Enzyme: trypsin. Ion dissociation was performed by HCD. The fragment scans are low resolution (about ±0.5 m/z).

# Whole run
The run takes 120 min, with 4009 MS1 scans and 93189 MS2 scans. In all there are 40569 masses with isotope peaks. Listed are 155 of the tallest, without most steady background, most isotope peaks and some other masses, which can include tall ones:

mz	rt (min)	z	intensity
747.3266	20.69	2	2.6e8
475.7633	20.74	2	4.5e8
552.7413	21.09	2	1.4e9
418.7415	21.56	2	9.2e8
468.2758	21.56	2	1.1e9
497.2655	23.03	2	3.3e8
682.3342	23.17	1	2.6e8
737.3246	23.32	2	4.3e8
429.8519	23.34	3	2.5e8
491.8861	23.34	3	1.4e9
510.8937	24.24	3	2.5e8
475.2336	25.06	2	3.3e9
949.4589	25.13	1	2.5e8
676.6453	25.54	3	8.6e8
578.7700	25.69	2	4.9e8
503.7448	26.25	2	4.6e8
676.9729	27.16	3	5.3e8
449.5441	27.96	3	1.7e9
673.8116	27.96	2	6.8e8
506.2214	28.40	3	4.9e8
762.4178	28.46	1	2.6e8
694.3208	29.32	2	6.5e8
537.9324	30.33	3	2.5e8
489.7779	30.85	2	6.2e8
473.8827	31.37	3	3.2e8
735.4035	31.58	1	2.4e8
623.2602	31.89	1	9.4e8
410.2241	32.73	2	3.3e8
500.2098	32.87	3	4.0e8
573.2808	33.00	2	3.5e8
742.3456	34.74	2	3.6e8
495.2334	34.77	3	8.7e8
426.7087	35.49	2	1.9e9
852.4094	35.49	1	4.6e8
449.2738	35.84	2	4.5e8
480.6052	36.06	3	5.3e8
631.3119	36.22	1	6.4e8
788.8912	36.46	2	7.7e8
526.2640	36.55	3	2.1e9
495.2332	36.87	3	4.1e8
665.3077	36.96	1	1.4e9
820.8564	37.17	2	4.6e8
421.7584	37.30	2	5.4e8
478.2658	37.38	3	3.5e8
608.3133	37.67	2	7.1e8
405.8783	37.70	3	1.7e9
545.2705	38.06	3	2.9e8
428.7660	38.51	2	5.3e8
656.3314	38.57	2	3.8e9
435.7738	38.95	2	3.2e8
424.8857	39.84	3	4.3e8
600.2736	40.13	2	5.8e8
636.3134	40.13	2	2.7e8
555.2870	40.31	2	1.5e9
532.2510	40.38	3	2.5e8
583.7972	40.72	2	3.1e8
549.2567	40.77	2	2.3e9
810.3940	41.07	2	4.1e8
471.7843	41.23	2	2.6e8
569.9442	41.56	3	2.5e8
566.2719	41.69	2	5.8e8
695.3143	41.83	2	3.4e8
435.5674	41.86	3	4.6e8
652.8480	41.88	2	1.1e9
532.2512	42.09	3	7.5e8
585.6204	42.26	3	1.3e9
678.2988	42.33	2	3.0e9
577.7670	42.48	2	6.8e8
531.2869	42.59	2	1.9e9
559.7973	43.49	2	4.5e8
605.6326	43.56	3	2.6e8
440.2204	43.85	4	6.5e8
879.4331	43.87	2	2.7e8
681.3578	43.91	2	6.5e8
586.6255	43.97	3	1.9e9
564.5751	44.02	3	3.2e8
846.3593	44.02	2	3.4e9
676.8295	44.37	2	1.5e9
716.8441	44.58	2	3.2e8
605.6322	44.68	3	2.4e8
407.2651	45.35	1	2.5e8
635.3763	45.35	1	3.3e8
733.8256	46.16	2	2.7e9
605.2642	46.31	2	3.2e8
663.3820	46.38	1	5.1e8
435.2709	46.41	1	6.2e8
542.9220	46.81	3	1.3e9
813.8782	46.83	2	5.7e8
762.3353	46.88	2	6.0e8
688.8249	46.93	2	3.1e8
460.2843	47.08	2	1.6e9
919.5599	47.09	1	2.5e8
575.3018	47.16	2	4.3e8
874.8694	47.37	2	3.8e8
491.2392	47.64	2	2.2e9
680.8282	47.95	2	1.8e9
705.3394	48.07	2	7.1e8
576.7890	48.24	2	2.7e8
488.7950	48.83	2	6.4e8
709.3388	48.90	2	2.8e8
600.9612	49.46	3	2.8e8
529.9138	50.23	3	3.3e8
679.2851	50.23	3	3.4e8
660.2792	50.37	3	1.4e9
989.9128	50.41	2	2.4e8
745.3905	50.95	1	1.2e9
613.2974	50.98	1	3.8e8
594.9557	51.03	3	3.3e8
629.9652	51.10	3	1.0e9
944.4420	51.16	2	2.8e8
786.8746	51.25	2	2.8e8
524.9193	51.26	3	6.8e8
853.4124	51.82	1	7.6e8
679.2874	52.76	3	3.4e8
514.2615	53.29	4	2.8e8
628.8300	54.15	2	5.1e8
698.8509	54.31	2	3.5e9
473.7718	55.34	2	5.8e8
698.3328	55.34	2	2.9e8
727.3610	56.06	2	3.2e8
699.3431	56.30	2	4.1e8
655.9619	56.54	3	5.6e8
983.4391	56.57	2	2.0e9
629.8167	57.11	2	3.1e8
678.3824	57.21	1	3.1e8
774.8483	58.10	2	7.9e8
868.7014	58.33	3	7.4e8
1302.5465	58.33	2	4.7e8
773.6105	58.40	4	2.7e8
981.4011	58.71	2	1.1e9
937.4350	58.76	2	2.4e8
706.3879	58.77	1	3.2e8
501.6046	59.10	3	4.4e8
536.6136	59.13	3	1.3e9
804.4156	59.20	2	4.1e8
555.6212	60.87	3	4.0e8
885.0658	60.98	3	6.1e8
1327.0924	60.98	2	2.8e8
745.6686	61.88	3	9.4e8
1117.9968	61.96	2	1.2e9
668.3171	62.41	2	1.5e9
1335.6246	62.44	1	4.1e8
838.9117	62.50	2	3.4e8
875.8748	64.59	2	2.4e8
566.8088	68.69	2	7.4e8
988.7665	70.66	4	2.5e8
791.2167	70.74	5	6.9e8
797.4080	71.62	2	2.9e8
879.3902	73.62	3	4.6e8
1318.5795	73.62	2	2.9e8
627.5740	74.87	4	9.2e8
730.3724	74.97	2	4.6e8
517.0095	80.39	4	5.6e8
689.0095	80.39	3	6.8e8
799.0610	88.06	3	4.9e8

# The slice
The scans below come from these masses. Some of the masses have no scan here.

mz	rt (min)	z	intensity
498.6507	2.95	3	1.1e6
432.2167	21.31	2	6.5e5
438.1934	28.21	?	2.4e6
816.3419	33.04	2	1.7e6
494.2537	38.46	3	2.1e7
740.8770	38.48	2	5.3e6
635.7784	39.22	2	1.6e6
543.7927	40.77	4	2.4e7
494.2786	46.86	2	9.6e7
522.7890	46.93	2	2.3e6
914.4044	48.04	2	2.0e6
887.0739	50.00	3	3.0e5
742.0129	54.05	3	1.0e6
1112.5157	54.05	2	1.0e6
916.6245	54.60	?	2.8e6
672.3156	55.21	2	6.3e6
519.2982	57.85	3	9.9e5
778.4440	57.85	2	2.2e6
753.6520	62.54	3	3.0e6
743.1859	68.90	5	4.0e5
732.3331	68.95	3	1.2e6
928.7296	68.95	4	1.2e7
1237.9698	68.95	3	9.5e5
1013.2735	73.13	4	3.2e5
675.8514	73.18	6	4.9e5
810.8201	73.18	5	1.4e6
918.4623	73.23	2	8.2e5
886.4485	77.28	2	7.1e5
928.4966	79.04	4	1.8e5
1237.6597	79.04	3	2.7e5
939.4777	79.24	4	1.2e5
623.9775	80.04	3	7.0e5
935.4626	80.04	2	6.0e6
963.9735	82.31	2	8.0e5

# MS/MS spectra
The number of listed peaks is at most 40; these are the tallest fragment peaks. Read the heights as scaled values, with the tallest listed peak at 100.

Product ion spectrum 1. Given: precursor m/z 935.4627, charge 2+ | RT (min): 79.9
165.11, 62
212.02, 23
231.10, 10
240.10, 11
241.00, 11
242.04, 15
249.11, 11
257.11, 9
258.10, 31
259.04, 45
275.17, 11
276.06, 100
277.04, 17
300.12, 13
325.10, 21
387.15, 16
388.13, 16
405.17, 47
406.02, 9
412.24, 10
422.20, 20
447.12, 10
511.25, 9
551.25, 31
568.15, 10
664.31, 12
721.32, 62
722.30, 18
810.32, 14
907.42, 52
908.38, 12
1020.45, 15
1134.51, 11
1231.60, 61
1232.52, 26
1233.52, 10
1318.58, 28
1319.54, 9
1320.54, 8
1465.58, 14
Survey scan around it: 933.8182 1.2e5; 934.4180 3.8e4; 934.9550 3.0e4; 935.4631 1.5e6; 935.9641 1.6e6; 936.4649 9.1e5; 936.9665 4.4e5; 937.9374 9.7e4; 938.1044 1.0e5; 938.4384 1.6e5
Peptide: FQEFSPNLWGLEFQK
Match confidence: confident
Peak labels: b2 at 276.06, y6 at 721.32, y10 at 1231.60, y7 at 907.42, b3 at 405.17, b2-17 at 259.04, y4 at 551.25, b2-18 at 258.10, y11 at 1318.58, y10+i at 1232.52, y3 at 422.20, y6+i at 722.30, b3-18 at 387.15, y8 at 1020.45, y12 at 1465.58, y7+i at 908.38, y5 at 664.31, y2 at 275.17, y9 at 1134.51, y8^2 at 511.25, b3+i at 406.02, y2-18 at 257.11

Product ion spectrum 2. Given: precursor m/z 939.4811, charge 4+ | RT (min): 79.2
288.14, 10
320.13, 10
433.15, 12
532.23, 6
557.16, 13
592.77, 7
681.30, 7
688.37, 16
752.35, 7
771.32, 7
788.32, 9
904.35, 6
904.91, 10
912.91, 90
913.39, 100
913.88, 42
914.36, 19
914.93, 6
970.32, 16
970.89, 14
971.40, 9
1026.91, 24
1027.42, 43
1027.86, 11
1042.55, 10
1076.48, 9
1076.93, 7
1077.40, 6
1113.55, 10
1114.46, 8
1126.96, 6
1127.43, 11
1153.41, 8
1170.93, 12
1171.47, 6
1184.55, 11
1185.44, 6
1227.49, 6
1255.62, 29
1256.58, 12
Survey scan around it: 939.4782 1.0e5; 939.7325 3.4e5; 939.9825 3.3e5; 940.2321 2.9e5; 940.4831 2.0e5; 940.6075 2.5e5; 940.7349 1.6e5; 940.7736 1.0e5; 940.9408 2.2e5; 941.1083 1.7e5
Peptide: (carb)-LYLVRPEQAAAC(cam)STVLDPNVLVTC(cam)NRPEQEIR
Match confidence: probable
Peak labels: y15^2 at 913.39, y17^2 at 1027.42, b11 at 1255.62, y16^2 at 970.32, b5 at 688.37, b9^2 at 557.16, y20^2 at 1170.93, b3 at 433.15, b11+i at 1256.58, b10 at 1184.55, y19^2 at 1127.43, b2 at 320.13, y2 at 288.14, b8 at 1042.55, b9 at 1113.55, y18^2 at 1076.48, b9+i at 1114.46, b10^2 at 592.77, y6 at 771.32, b4 at 532.23, b10+i at 1185.44

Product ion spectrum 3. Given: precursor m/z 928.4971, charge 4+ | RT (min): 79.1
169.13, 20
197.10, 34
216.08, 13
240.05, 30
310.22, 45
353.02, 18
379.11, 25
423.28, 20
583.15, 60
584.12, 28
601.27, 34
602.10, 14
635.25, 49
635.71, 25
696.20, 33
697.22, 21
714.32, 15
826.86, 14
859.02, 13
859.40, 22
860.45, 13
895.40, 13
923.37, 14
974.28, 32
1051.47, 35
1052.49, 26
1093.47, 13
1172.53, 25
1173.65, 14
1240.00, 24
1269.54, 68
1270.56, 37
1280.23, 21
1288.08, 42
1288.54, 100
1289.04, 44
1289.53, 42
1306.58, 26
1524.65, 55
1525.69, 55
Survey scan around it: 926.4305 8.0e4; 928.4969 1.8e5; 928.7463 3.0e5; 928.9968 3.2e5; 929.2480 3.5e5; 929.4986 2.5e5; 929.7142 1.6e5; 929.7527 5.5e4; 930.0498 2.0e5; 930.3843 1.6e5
Peptide: (ac)-SQQNTLPVILPPALSQESLKPASPPTNTQQEQVK
Match confidence: probable
Peak labels: y24^2 at 1288.54, y11 at 1269.54, b5-18 at 583.15, y14 at 1524.65, y14+i at 1525.69, y11^2 at 635.25, y11+i at 1270.56, b5 at 601.27, b6-18 at 696.20, y8 at 974.28, b2-18 at 240.05, y10 at 1172.53, y23^2 at 1240.00, y24^3 at 859.40, b6 or y13^2 at 714.32, y10+i at 1173.65, b5+i at 602.10, y15^2 or y23^3 at 826.86

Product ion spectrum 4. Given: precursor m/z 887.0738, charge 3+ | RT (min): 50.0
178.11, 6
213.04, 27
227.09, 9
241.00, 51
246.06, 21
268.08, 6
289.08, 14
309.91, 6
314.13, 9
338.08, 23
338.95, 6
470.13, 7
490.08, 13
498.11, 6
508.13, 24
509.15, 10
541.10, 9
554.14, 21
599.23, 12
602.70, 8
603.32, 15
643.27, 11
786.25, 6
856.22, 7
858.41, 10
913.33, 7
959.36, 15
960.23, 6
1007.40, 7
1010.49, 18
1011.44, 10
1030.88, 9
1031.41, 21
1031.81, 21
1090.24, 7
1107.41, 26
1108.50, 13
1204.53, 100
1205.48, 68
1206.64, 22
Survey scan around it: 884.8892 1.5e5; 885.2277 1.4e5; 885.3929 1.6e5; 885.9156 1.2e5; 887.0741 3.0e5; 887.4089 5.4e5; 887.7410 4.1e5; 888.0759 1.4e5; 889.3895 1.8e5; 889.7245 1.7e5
Peptide: C(pyrocam)PPC(cam)TPESLAAC(cam)KPPPGAAAGPAGDAR
Match confidence: possible
Peak labels: y14 at 1204.53, y14+i at 1205.48, b2 at 241.00, a2 at 213.04, y13 at 1107.41, b3 at 338.08, y2 at 246.06, y22^2 at 1031.41, y13^2 at 554.14, y12 at 1010.49, y13+i at 1108.50, b5 at 599.23, y7 at 643.27, y12+i at 1011.44, y14^2 at 602.70, y11 at 913.33, a4 at 470.13, b9-18 at 1007.40, b4 at 498.11

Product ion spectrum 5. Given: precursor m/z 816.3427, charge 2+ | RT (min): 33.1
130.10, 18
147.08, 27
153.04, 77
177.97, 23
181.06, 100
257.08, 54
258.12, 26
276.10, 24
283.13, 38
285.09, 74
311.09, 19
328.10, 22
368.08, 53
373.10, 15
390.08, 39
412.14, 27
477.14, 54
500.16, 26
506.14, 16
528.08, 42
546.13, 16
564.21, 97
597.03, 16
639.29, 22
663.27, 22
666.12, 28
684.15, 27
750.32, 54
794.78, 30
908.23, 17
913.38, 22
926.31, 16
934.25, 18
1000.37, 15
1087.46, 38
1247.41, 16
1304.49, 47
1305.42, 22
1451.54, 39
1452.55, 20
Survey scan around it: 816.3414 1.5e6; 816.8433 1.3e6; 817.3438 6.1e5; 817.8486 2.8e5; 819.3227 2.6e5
Peptide: (carb)-HFGC(cam)SSYSVSSNEK
Match confidence: probable
Peak labels: b1 at 181.06, y5 at 564.21, a1 at 153.04, y7 at 750.32, y4 at 477.14, y12 at 1304.49, y13 at 1451.54, y3 at 390.08, y10 at 1087.46, y1 at 147.08, y2 at 276.10, y8 at 913.38, y12+i at 1305.42, y6 at 663.27, b2 at 328.10, y13+i at 1452.55, b2-17 at 311.09, y1-17 at 130.10, y5-18 at 546.13, y11 at 1247.41, y9 at 1000.37, y3-17 at 373.10

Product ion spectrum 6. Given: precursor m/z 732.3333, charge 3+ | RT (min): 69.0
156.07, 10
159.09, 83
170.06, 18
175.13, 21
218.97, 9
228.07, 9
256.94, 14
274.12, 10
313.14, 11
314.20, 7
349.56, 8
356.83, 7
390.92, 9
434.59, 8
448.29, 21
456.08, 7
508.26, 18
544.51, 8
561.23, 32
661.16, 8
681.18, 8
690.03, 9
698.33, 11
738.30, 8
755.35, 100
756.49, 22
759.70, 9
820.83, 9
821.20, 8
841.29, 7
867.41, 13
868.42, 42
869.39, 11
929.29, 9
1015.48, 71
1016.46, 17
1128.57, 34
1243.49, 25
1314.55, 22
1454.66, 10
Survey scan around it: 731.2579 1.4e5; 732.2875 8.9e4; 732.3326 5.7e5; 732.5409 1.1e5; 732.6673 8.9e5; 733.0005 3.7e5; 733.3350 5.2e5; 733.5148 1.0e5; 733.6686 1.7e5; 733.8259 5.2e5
Peptide: WSGC(cam)GEGM(ox)ADIFIGHLC(cam)IR
Match confidence: confident
Peak labels: y6 at 755.35, imm. W at 159.09, y8 at 1015.48, y7 at 868.42, y9 at 1128.57, y4 at 561.23, y10 at 1243.49, y6+i at 756.49, y11 at 1314.55, y3 at 448.29, y1 at 175.13, y8^2 at 508.26, y8+i at 1016.46, y5 at 698.33, b3-18 at 313.14, y7+i at 869.39, b2 at 274.12, y13^2 at 759.70, y6-17 at 738.30, y7^2 at 434.59, y5^2 at 349.56, y5-17 at 681.18

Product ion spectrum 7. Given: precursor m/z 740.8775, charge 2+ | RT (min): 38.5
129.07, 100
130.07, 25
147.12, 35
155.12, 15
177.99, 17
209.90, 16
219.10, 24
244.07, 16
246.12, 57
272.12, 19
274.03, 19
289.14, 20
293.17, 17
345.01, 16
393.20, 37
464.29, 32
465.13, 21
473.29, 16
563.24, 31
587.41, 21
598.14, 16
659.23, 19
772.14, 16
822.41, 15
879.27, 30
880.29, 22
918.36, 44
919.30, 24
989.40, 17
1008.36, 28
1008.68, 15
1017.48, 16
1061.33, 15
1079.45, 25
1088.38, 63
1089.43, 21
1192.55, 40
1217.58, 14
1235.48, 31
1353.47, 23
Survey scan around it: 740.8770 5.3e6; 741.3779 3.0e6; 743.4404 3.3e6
Peptide: KC(cam)LAEGSGDVAFVK
Match confidence: confident
Peak labels: y1-18 at 129.07, b11 at 1088.38, y2 at 246.12, b9 at 918.36, y12 at 1192.55, y3 at 393.20, y1 at 147.12, y4 at 464.29, b12 at 1235.48, y5 at 563.24, y9 at 879.27, y10 at 1008.36, y11 at 1079.45, b9+i at 919.30, b11+i at 1089.43, b2 at 289.14, b2-17 at 272.12, b6 at 659.23, a10 at 989.40, b10 at 1017.48, b4 at 473.29, y8 at 822.41, b12-18 at 1217.58

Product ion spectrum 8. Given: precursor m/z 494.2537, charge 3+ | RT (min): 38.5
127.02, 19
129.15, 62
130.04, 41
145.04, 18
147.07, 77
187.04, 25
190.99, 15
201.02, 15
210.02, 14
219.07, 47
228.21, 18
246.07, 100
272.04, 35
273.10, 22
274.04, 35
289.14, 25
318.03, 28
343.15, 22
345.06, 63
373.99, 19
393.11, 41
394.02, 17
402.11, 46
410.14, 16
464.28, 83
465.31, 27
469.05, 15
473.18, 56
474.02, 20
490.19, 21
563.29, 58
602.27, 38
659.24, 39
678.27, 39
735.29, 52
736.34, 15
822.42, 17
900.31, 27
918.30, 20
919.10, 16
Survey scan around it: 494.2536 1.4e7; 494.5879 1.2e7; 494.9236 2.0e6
The same neutral mass as scan 7, in a different charge state and at about the same time. Recurring here: scan 7's b6, b9, y1, y2, y3, y4, y5 and y8.
Peptide: KC(cam)LAEGSGDVAFVK
Match confidence: confident
Peak labels: y2 at 246.07, y4 at 464.28, y1 at 147.07, y5 at 563.29, b4 at 473.18, y7 at 735.29, b3 or b8^2 at 402.11, y3 at 393.11, y6 at 678.27, b6 at 659.24, b5 at 602.27, b2-17 at 272.04, b9-18 at 900.31, y4+i at 465.31, b2 at 289.14, b4+i at 474.02, b9 at 918.30, b2^2 at 145.04, y8 at 822.42, y7+i at 736.34

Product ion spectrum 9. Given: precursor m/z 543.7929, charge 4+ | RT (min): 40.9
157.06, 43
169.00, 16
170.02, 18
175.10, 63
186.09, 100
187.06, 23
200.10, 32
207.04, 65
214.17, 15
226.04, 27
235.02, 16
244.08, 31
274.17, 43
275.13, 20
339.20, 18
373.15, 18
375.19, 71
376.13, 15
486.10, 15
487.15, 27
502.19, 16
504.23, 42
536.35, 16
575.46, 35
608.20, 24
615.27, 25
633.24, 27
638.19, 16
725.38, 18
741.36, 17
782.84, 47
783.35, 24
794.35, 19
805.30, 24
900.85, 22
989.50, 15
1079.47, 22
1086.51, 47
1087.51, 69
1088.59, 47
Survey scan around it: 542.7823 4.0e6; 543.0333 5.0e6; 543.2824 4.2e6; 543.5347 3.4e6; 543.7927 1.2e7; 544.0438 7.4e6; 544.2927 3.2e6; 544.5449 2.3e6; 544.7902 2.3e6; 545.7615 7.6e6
Peptide: (cam)-NLKPIKPMQFLGDEETVR
Match confidence: unlikely
Not ruled out: NLKPIKPM(cam)QFLGDEETVR (unlikely)
Same sequence; the site is what is uncertain.
Peak labels, taking the likeliest candidate: y3 at 375.19, b3^2 at 207.04, y1 at 175.10, y2 at 274.17, y1-18 at 157.06, y4 at 504.23, y5 at 633.24, y4-17 at 487.15, y5-18 at 615.27, y7 at 805.30, y3+i at 376.13

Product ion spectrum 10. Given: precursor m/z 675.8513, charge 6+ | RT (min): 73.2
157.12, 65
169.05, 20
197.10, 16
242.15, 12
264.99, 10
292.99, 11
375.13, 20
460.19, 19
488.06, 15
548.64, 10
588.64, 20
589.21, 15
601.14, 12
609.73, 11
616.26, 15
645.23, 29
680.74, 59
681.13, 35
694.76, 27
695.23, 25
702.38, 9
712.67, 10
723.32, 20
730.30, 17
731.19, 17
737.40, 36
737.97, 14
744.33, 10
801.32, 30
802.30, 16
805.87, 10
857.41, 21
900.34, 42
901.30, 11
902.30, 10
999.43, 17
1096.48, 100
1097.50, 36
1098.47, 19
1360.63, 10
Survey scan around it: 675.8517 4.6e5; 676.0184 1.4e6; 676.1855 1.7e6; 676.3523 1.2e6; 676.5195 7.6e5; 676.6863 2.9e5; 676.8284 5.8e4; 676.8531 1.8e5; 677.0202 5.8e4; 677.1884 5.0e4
Peptide: (cam)-AIAAHEADAVMVDGGLVYEAGLKPYNLKPVVAEFYGSK
Match confidence: unlikely
Peak labels: y10 at 1096.48, b3^2 at 157.12, y8 at 900.34, y20^3 at 737.40, y10+i at 1097.50, y7 at 801.32, y9 at 999.43, y6 at 730.30, y7+i at 802.30, b2 at 242.15, y5 at 601.14, y8+i at 901.30, y10^2 at 548.64

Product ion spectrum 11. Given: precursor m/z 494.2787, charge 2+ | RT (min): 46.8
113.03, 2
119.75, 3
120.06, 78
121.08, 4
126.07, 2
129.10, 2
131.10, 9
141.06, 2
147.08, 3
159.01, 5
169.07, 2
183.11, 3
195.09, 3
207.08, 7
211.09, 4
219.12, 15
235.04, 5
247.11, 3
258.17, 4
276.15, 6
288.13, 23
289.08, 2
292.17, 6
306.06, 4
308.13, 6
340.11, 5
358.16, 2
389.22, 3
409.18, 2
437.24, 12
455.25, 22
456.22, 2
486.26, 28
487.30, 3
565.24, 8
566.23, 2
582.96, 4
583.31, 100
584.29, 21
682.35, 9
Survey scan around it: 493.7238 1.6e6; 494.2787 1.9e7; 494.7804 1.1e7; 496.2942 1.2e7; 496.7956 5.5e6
Peptide: ASFVPPLEK
Match confidence: confident
Peak labels: y5 at 583.31, imm. F at 120.06, y4 at 486.26, b3-18 at 288.13, y5+i at 584.29, a2 at 131.10, y6 at 682.35, y5-18 at 565.24, y2 at 276.15, y5^2 at 292.17, b2 at 159.01, b3 at 306.06, y2-18 at 258.17, y4+i at 487.30, y3 at 389.22, y1 at 147.08, y1-18 at 129.10, b2-18 at 141.06

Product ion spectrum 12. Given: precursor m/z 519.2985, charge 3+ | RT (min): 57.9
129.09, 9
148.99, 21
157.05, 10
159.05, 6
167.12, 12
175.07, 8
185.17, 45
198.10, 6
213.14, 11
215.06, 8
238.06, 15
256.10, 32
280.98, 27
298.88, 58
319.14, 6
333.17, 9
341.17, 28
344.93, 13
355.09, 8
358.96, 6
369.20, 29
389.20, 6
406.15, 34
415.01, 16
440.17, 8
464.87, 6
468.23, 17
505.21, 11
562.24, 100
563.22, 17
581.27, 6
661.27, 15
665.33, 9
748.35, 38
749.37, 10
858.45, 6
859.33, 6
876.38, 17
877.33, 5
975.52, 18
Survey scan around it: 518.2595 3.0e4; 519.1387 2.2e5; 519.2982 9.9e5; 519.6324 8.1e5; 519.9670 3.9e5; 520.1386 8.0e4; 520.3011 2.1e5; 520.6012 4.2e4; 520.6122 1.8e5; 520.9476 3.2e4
Peptide: VLPSAIVQSVGVSSGR
Match confidence: confident
Peak labels: y6 at 562.24, a2 at 185.17, y8 at 748.35, y4 at 406.15, a4 at 369.20, y10 at 975.52, b5 at 468.23, y9 at 876.38, y6+i at 563.22, y7 at 661.27, y5 at 505.21, b2 at 213.14, y1-18 at 157.05, y8+i at 749.37, y1 at 175.07, y2-17 at 215.06, y9-18 at 858.45, b6 at 581.27, y3 at 319.14, y4-17 at 389.20, y9+i at 877.33

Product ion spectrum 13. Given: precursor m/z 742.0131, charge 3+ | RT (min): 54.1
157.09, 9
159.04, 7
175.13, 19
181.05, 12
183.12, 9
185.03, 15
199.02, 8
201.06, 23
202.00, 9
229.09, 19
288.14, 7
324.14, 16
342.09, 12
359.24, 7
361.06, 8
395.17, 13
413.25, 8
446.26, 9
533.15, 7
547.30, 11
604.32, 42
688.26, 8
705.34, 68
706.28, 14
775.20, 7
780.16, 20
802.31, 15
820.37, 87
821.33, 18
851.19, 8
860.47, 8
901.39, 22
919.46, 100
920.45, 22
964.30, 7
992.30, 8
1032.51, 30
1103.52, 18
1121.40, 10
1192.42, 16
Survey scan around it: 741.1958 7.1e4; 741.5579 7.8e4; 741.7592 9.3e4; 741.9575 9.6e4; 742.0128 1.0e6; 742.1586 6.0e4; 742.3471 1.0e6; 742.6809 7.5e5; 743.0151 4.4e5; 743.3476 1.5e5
Peptide: EVIAC(cam)SDGC(cam)EAIVDTGTSAIR
Match confidence: confident
Peak labels: y9 at 919.46, y8 at 820.37, y7 at 705.34, y6 at 604.32, y10 at 1032.51, a2 at 201.06, y9+i at 920.45, y9-18 at 901.39, y1 at 175.13, b2 at 229.09, y11 at 1103.52, y8+i at 821.33, b11 at 1192.42, b3-18 at 324.14, y7+i at 706.28, b4-18 at 395.17, b3 at 342.09, y5 at 547.30, b10 at 1121.40, y4 at 446.26, y1-18 at 157.09, b4 at 413.25, b9 at 992.30, y3 at 359.24, a9 at 964.30, y2 at 288.14, b7 at 775.20

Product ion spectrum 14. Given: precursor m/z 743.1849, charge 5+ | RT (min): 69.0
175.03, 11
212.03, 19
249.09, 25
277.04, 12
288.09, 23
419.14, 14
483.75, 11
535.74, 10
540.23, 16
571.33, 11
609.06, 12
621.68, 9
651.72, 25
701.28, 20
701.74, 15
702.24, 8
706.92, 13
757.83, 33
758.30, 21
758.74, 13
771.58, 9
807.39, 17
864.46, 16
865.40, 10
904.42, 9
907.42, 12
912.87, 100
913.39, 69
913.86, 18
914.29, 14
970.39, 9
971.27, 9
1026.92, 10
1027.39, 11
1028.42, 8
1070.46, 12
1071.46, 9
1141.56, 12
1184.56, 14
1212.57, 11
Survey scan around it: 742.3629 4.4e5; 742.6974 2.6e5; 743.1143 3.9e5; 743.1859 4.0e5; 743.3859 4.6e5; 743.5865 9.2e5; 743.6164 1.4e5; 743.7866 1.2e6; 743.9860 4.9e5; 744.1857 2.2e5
Relative to scan 2, the neutral mass is about 43.01 Da lighter. The peaks in common include scan 2's y2, y16^2 and y17^2. Shifted by that mass, divided by the ion's charge: that scan's b2 to 277.04, b9 to 1070.46, b9^2 to 535.74, b10 to 1141.56, b10^2 to 571.33.
Peptide: LYLVRPEQAAAC(cam)STVLDPNVLVTC(cam)NRPEQEIR
Match confidence: probable
Peak labels: y15^2 at 912.87, y12^2 at 757.83, a2 at 249.09, y10^2 at 651.72, y2 at 288.09, y11^2 at 701.28, y13^2 at 807.39, y14^2 at 864.46, a11 or y9-17 at 1184.56, b9 at 1070.46, b10 at 1141.56, b2 at 277.04, y17^2 at 1027.39, b10^2 at 571.33, b11 at 1212.57, y1 at 175.03, b9^2 at 535.74, y16^2 at 970.39, b9+i at 1071.46

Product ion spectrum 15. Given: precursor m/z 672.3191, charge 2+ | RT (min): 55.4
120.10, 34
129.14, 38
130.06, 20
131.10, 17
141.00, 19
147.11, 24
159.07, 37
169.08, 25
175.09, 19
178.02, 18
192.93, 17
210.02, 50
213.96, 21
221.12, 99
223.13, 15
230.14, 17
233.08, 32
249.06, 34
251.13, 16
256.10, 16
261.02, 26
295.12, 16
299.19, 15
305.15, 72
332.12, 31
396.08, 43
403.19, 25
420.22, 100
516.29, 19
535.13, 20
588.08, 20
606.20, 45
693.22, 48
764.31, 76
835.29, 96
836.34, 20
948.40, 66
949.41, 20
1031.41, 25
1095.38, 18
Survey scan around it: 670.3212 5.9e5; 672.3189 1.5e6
Peptide: TFM(ox)LAASWN(deam)GTK
Match confidence: confident
Peak labels: y4 at 420.22, a2 at 221.12, y8 at 835.29, y7 at 764.31, y3 at 305.15, y9 at 948.40, y6 at 693.22, y5 at 606.20, b3 at 396.08, y1-18 at 129.14, imm. W at 159.07, b2 at 249.06, imm. F at 120.10, y4-17 at 403.19, y1 at 147.11, y9+i at 949.41, y8+i at 836.34, y10 at 1095.38, y2-18 at 230.14

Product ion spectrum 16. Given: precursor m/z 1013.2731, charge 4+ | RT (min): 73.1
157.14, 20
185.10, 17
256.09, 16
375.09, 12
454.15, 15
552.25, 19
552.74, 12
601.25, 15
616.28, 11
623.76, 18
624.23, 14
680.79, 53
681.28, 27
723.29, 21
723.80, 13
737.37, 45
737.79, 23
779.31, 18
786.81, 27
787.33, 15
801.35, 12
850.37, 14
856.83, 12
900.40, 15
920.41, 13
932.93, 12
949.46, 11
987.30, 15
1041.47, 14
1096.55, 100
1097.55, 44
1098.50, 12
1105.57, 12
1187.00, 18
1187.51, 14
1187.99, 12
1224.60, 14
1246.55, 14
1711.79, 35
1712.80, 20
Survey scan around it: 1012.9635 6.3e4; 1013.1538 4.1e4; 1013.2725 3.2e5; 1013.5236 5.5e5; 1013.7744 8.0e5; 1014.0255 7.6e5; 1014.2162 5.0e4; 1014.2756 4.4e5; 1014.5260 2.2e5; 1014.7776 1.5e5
Peptide: no peptide assigned

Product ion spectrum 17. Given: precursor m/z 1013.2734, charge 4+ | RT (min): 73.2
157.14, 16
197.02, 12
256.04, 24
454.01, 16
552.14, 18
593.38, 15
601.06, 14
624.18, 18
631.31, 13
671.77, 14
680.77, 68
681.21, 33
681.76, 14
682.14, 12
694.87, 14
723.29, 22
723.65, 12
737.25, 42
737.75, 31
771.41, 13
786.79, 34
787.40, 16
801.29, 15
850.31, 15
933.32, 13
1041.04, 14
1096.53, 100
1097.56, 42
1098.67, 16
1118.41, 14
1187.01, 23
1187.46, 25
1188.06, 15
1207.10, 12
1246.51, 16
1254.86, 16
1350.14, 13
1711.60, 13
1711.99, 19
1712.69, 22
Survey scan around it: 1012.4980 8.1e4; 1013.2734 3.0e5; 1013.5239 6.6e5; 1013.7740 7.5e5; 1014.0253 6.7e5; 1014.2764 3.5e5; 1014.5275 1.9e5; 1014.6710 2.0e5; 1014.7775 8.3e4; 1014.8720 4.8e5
Peptide: AIAAHEADAVM(cam)VDGGLVYEAGLKPYNLKPVVAEFYGSK
Match confidence: unlikely
Not ruled out: AIAAHEADAVMVD(cam)GGLVYEAGLKPYNLKPVVAEFYGSK (unlikely)
Same sequence; the site is what is uncertain.
Peak labels, taking the likeliest candidate: y10 at 1096.53, y20^3 at 737.25, y10+i at 1097.56, y21^2 at 1187.46, b3 at 256.04, y15 at 1711.99, y4 at 454.01, a2 at 157.14, y7 at 801.29, b9 at 850.31, y19^2 at 1041.04, y25^2 at 1350.14

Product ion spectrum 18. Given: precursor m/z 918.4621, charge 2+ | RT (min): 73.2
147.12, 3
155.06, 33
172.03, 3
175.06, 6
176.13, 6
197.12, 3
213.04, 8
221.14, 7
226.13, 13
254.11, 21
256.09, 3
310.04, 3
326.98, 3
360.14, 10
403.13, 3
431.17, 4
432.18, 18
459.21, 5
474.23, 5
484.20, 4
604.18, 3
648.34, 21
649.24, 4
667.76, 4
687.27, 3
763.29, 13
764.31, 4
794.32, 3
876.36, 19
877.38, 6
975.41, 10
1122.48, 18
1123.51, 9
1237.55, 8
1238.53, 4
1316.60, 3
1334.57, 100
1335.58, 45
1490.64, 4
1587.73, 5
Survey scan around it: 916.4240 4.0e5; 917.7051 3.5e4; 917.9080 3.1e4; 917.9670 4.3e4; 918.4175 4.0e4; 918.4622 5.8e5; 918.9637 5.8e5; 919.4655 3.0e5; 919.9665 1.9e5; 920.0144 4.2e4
Peptide: FTPGVPDFVLDTDASVR
Match confidence: confident
Peak labels: y12 at 1334.57, y12+i at 1335.58, y6 at 648.34, y8 at 876.36, y10 at 1122.48, y4 at 432.18, y7 at 763.29, y9 at 975.41, y10+i at 1123.51, y11 at 1237.55, a2 at 221.14, y1 at 175.06, y8+i at 877.38, a5 at 474.23, y15 at 1587.73, b5-18 at 484.20, y11+i at 1238.53, y7+i at 764.31, y12^2 at 667.76, y14 at 1490.64, y6+i at 649.24, y12-18 at 1316.60, y15^2 at 794.32, b4 at 403.13, y2-18 at 256.09

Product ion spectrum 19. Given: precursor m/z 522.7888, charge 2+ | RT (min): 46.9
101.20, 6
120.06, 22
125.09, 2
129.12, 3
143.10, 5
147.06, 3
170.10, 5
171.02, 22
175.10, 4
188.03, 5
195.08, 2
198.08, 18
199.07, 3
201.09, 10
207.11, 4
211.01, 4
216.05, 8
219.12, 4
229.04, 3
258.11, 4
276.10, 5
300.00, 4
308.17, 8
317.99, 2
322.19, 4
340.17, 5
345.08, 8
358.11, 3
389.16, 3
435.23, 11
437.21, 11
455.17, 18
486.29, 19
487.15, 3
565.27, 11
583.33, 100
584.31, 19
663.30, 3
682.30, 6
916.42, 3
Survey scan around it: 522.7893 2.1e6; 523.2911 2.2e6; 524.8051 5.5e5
Compared with scan 11, this peptide measures about 57.02 Da heavier. The peaks in common include that scan's y1, y2, y3, y4, y5 and y6. Moved by the same mass: that scan's b2 to 216.05.
Peptide: (cam)-ASFVPPLEK
Match confidence: probable
Peak labels: y5 at 583.33, imm. F at 120.06, y5+i at 584.31, y4 at 486.29, b2-18 at 198.08, y5-18 at 565.27, b2 at 216.05, b3-18 at 345.08, y6 at 682.30, a2 at 188.03, y2 at 276.10, y2-18 at 258.11, y4+i at 487.15, y3 at 389.16, y1 at 147.06, y8 at 916.42

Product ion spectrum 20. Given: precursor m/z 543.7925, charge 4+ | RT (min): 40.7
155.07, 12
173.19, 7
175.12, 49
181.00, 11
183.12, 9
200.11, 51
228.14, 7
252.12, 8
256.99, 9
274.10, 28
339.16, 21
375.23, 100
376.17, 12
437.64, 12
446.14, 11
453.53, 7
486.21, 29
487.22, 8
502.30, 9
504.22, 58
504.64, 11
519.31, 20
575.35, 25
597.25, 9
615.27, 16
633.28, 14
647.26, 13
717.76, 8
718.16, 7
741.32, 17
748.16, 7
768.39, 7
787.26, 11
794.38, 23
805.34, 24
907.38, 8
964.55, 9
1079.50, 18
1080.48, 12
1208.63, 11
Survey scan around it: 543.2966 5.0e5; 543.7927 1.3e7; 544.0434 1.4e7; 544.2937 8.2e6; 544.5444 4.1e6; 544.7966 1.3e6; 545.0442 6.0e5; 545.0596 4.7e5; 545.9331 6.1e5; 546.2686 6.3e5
Peptide: NLKPIKPM(cam)QFLGDEETVR
Match confidence: unlikely
Not ruled out: NLKPIK(cam)PMQFLGDEETVR (unlikely); (cam)-NLKPIKPMQFLGDEETVR (unlikely); NLK(cam)PIKPMQFLGDEETVR (unlikely)
Same sequence; the site is what is uncertain.
Peak labels, taking the likeliest candidate: y3 at 375.23, y4 at 504.22, a2 at 200.11, y1 at 175.12, y4-18 at 486.21, y2 at 274.10, y7 at 805.34, b3-17 at 339.16, y5-18 at 615.27, y5 at 633.28, y3+i at 376.17, y7-18 at 787.26, y10^2 at 597.25, y6 at 748.16, b2 at 228.14

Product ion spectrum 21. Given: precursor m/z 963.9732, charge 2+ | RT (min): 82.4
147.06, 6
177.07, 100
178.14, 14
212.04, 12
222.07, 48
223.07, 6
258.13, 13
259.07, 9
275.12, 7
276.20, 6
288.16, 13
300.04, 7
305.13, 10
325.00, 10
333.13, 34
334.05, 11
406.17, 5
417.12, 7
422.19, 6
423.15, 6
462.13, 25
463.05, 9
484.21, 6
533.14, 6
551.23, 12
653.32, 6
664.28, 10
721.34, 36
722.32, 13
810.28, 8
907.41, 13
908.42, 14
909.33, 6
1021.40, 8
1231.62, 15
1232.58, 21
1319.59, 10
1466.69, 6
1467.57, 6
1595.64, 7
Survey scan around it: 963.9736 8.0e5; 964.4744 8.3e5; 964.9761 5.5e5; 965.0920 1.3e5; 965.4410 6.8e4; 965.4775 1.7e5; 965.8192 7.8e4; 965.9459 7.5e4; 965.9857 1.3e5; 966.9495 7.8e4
Relative to scan 1, this peptide measures about 57.02 Da heavier. The peaks in common include scan 1's y2, y3, y4, y5, y6, y7 and y10. Moved by the same mass: that scan's b2 to 333.13, b3 to 462.13.
Peptide: (cam)-FQEFSPNLWGLEFQK
Match confidence: likely
Peak labels: a1 at 177.07, y6 at 721.34, b2 at 333.13, b3 at 462.13, y10 at 1231.62, y2-17 at 258.13, y7 at 907.41, y6+i at 722.32, y4 at 551.23, a2 at 305.13, y5 at 664.28, b3+i at 463.05, y2 at 275.12, y3 at 422.19, y4-18 at 533.14, y1 at 147.06

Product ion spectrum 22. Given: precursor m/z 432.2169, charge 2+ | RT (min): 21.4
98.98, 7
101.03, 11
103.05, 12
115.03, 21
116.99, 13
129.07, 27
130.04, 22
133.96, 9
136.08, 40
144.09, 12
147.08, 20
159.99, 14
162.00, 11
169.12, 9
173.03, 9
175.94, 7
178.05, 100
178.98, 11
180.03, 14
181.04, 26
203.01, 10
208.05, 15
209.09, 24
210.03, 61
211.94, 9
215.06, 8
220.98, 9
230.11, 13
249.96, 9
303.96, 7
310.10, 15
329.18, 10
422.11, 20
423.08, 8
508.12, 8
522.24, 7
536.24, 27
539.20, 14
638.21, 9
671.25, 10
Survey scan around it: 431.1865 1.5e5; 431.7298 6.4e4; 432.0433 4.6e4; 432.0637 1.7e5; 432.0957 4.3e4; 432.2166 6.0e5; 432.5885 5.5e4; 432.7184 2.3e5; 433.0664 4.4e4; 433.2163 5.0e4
Peptide: QPVDNYK
Match confidence: probable
Peak labels: imm. Y at 136.08, b5-18 at 536.24, y1-18 at 129.07, b2-17 at 209.09, b4-18 at 422.11, y1 at 147.08, y2 at 310.10, b2-18 at 208.05, y4 at 539.20, a1 at 101.03, y5 at 638.21, y4-17 at 522.24

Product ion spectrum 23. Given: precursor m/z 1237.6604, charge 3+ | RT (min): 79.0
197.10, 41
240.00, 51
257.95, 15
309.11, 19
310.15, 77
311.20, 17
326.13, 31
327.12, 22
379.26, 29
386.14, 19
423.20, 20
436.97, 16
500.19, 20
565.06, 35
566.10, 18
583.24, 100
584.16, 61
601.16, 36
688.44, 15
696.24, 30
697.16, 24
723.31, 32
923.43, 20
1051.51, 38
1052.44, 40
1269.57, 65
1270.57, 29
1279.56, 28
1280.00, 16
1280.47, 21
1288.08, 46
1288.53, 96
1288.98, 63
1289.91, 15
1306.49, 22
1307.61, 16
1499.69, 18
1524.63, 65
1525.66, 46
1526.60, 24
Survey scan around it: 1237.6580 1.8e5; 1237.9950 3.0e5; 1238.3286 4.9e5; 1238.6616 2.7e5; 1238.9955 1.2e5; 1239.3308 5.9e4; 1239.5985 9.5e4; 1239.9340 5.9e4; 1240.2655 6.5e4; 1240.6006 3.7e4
The same neutral mass as scan 3, at another charge and at about the same time. Shared peaks include that scan's b5, y11, y14 and y24^2.
Peptide: (ac)-SQQNTLPVILPPALSQESLKPASPPTNTQQEQVK
Match confidence: probable
Peak labels: b5-18 at 583.24, y24^2 at 1288.53, y14 at 1524.63, y11 at 1269.57, b2-18 at 240.00, y14+i at 1525.66, b5 at 601.16, b6-18 at 696.24, y11+i at 1270.57, y24-17^2 or y24-18^2 at 1279.56, b4 at 500.19, b3 at 386.14, y28^2 at 1499.69, b2 at 257.95

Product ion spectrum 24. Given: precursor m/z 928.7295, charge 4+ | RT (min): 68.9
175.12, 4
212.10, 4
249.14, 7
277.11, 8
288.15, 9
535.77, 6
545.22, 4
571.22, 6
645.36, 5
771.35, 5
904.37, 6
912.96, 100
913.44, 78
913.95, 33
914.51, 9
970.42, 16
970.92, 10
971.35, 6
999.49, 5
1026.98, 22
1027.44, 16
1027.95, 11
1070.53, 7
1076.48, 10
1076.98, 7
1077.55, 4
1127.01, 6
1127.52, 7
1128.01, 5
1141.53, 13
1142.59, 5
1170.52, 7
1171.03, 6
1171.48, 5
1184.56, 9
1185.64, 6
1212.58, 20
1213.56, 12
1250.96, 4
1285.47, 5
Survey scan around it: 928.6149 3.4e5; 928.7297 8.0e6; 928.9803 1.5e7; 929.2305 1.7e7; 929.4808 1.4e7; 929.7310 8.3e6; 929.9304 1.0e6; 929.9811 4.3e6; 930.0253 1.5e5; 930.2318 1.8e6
The same neutral mass as scan 14, in a different charge state and at about the same time. The peaks in common include that scan's b10, b10^2, b11, y1, y2, y15^2, y16^2 and y17^2.
Peptide: LYLVRPEQAAAC(cam)STVLDPNVLVTC(cam)NRPEQEIR
Match confidence: confident
Peak labels: y15^2 at 912.96, y17^2 at 1026.98, b11 at 1212.58, y16^2 at 970.42, b10 at 1141.53, b11+i at 1213.56, y18^2 at 1076.48, y9-17 or a11 at 1184.56, y2 at 288.15, b2 at 277.11, a2 at 249.14, y20^2 at 1170.52, b9 at 1070.53, y19^2 at 1127.52, b9^2 at 535.77, b10^2 at 571.22, b10+i at 1142.59, y6 at 771.35, b8 at 999.49, b5 at 645.36, y10-17 at 1285.47, y4 at 545.22, y1 at 175.12

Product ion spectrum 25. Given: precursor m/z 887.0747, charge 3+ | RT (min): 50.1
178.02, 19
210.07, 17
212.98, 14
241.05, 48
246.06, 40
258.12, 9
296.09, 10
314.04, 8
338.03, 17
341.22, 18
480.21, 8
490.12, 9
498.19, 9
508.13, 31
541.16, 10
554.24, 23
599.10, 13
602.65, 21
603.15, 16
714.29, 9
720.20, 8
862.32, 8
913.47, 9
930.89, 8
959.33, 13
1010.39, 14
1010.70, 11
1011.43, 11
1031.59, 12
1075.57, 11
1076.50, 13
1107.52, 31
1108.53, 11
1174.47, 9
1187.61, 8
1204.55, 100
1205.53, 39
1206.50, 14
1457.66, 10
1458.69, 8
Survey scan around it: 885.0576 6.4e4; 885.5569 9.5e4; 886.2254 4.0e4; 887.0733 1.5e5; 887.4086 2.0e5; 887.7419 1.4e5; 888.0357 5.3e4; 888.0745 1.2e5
Peptide: C(pyrocam)PPC(cam)TPESLAAC(cam)KPPPGAAAGPAGDAR
Match confidence: possible
Peak labels: y14 at 1204.55, b2 at 241.05, y2 at 246.06, y14+i at 1205.53, y13 at 1107.52, y13^2 at 554.24, y14^2 at 602.65, y4^2 at 210.07, b3 at 338.03, a2 at 212.98, y12 at 1010.39, b5 at 599.10, y13+i at 1108.53, y8 at 714.29, b4 or y16^3 at 498.19, y11 at 913.47, b13-17^2 at 720.20

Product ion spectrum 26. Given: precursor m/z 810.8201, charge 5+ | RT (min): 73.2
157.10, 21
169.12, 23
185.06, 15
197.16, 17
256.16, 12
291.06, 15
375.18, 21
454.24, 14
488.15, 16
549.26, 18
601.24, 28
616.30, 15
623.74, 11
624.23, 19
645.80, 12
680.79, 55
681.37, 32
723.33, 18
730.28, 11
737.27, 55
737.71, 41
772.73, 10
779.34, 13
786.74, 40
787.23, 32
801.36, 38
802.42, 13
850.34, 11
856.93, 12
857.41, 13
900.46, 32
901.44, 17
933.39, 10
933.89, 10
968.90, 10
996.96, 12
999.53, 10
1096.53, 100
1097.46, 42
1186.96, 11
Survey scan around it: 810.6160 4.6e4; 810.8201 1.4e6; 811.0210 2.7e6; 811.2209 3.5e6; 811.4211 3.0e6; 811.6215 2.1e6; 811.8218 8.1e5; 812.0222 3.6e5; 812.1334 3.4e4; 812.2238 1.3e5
Peptide: no reliable match

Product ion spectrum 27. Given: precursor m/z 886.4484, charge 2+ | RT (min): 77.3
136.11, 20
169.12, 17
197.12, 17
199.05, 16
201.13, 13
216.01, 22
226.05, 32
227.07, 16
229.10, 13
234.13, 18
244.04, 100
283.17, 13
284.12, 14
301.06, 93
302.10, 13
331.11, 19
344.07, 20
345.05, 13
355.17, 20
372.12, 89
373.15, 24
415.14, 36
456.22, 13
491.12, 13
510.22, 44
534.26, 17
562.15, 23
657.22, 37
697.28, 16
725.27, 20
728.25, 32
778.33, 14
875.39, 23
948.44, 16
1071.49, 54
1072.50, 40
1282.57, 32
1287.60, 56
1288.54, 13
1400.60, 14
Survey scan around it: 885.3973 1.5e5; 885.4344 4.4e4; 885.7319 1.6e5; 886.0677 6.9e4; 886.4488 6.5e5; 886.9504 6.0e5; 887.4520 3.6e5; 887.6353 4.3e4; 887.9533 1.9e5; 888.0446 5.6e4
Peptide: NEGAISEPVFAFYLSK
Match confidence: likely
Not ruled out: NEGALSEPVFAFYLSK (unlikely)
I/L variants: identical fragment masses.
Peak labels, taking the likeliest candidate: b2 at 244.04, b3 at 301.06, b4 at 372.12, y11 at 1287.60, y9 at 1071.49, y4 at 510.22, y9+i at 1072.50, y5 at 657.22, b2-18 at 226.05, y6 at 728.25, b4+i at 373.15, y7 at 875.39, a2 at 216.01, imm. Y at 136.11, a4 at 344.07, b4-17 at 355.17, y2 at 234.13, b3-17 at 284.12, y12 at 1400.60, b3-18 at 283.17, y11+i at 1288.54

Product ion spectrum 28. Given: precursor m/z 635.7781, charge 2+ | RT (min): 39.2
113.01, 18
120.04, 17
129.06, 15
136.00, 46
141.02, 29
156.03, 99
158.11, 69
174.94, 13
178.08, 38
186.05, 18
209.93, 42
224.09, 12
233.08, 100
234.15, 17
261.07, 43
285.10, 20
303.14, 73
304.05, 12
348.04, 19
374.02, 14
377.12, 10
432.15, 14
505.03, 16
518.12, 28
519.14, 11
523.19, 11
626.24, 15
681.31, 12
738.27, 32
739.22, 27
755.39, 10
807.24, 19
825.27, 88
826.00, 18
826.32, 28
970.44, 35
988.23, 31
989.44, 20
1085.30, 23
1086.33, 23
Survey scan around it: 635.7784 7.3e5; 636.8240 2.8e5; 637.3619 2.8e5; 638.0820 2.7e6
Peptide: NAPYSGYSGAFH
Match confidence: confident
Peak labels: y1 at 156.03, y8 at 825.27, y2 at 303.14, a2 at 158.11, imm. Y at 136.00, y7 at 738.27, y9 at 988.23, y5 at 518.12, y10 at 1085.30, y2-18 at 285.10, y8-18 at 807.24, b2 at 186.05, imm. F at 120.04, y3 at 374.02, y6 at 681.31, y5+i at 519.14

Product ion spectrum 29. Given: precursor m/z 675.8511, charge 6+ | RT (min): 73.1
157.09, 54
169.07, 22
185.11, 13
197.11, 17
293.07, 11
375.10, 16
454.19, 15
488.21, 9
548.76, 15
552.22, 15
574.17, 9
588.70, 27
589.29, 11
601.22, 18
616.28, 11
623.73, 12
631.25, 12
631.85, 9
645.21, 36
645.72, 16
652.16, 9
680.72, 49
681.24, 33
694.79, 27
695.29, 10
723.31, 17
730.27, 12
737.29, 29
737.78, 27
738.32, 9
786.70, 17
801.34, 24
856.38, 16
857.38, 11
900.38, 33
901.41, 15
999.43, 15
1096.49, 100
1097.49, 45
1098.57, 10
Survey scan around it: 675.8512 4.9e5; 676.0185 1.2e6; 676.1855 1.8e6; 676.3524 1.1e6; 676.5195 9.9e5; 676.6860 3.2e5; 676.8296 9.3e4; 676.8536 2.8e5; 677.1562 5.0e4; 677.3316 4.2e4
Peptide: AIAAHEADAVM(cam)VDGGLVYEAGLKPYNLKPVVAEFYGSK
Match confidence: unlikely
Not ruled out: AIAAH(cam)EADAVMVDGGLVYEAGLKPYNLKPVVAEFYGSK (unlikely)
Same sequence; the site is what is uncertain.
Peak labels, taking the likeliest candidate: y10 at 1096.49, a2 at 157.09, y10+i at 1097.49, y8 at 900.38, y7 at 801.34, y5 at 601.22, y10^2 at 548.76, y9 at 999.43, y4 at 454.19, y8+i at 901.41, b2 at 185.11, y6 at 730.27

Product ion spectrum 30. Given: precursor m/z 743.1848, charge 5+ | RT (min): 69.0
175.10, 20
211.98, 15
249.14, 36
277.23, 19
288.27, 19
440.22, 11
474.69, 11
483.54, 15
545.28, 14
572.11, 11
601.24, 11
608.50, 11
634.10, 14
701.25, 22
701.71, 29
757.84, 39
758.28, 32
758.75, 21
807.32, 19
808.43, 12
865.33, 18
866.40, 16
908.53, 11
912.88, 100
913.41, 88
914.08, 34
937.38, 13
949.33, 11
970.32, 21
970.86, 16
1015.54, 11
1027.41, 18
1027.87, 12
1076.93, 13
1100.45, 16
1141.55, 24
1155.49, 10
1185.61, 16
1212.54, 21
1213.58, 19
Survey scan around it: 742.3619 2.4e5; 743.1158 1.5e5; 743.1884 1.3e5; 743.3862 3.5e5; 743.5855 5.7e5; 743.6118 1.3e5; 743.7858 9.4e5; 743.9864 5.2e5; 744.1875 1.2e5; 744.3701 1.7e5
The same precursor as scan 14 and at about the same time. Shared peaks include that scan's y1, y2, y11^2, y12^2, y13^2, y15^2, y16^2 and y17^2.
Peptide: LYLVRPEQAAAC(cam)STVLDPNVLVTC(cam)NRPEQEIR
Match confidence: probable
Peak labels: y15^2 at 912.88, y12^2 at 757.84, a2 at 249.14, b10 at 1141.55, y11^2 at 701.25, y16^2 at 970.32, b11 at 1212.54, y1 at 175.10, b11+i at 1213.58, y13^2 at 807.32, y2 at 288.27, b2 at 277.23, y17^2 at 1027.41, y4 at 545.28, y18^2 at 1076.93, y9^2 at 601.24

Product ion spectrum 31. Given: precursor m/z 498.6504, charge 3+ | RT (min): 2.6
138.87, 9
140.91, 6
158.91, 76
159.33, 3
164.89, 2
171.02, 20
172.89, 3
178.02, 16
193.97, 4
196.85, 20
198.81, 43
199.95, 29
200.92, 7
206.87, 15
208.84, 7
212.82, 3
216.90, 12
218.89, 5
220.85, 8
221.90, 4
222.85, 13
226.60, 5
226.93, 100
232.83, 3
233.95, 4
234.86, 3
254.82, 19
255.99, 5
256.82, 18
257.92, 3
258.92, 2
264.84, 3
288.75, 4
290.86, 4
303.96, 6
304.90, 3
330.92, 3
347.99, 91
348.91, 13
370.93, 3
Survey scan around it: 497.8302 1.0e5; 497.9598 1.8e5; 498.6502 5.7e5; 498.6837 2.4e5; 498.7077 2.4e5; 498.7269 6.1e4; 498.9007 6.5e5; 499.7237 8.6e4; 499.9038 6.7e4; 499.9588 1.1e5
Peptide: not identified

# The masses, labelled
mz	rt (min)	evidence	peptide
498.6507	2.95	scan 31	unknown
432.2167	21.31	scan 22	QPVDNYK
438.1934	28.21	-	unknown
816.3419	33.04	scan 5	(carb)-HFGC(cam)SSYSVSSNEK
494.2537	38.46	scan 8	KC(cam)LAEGSGDVAFVK
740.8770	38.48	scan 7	KC(cam)LAEGSGDVAFVK
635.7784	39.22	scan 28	NAPYSGYSGAFH
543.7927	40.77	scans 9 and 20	NLKPIKPM(cam)QFLGDEETVR (only a guess)
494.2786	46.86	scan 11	ASFVPPLEK
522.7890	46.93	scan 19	(cam)-ASFVPPLEK
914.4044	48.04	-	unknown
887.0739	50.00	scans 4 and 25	C(pyrocam)PPC(cam)TPESLAAC(cam)KPPPGAAAGPAGDAR (only a guess)
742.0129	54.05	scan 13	EVIAC(cam)SDGC(cam)EAIVDTGTSAIR
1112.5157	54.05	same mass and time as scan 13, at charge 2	EVIAC(cam)SDGC(cam)EAIVDTGTSAIR
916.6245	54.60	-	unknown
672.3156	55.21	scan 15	TFM(ox)LAASWN(deam)GTK
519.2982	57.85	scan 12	VLPSAIVQSVGVSSGR
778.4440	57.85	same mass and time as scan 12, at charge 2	VLPSAIVQSVGVSSGR
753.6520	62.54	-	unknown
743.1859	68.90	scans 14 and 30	LYLVRPEQAAAC(cam)STVLDPNVLVTC(cam)NRPEQEIR
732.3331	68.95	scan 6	WSGC(cam)GEGM(ox)ADIFIGHLC(cam)IR
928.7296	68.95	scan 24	LYLVRPEQAAAC(cam)STVLDPNVLVTC(cam)NRPEQEIR
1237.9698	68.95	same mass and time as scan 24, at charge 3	LYLVRPEQAAAC(cam)STVLDPNVLVTC(cam)NRPEQEIR
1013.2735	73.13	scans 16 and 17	AIAAHEADAVM(cam)VDGGLVYEAGLKPYNLKPVVAEFYGSK (only a guess)
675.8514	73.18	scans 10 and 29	(cam)-AIAAHEADAVMVDGGLVYEAGLKPYNLKPVVAEFYGSK (only a guess)
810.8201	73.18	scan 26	unknown
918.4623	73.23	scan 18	FTPGVPDFVLDTDASVR
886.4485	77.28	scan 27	NEGAISEPVFAFYLSK (I or L uncertain)
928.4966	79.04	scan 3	(ac)-SQQNTLPVILPPALSQESLKPASPPTNTQQEQVK
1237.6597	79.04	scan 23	(ac)-SQQNTLPVILPPALSQESLKPASPPTNTQQEQVK
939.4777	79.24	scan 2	(carb)-LYLVRPEQAAAC(cam)STVLDPNVLVTC(cam)NRPEQEIR
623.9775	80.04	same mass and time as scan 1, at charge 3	FQEFSPNLWGLEFQK
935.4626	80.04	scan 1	FQEFSPNLWGLEFQK
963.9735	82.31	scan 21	(cam)-FQEFSPNLWGLEFQK (uncertain)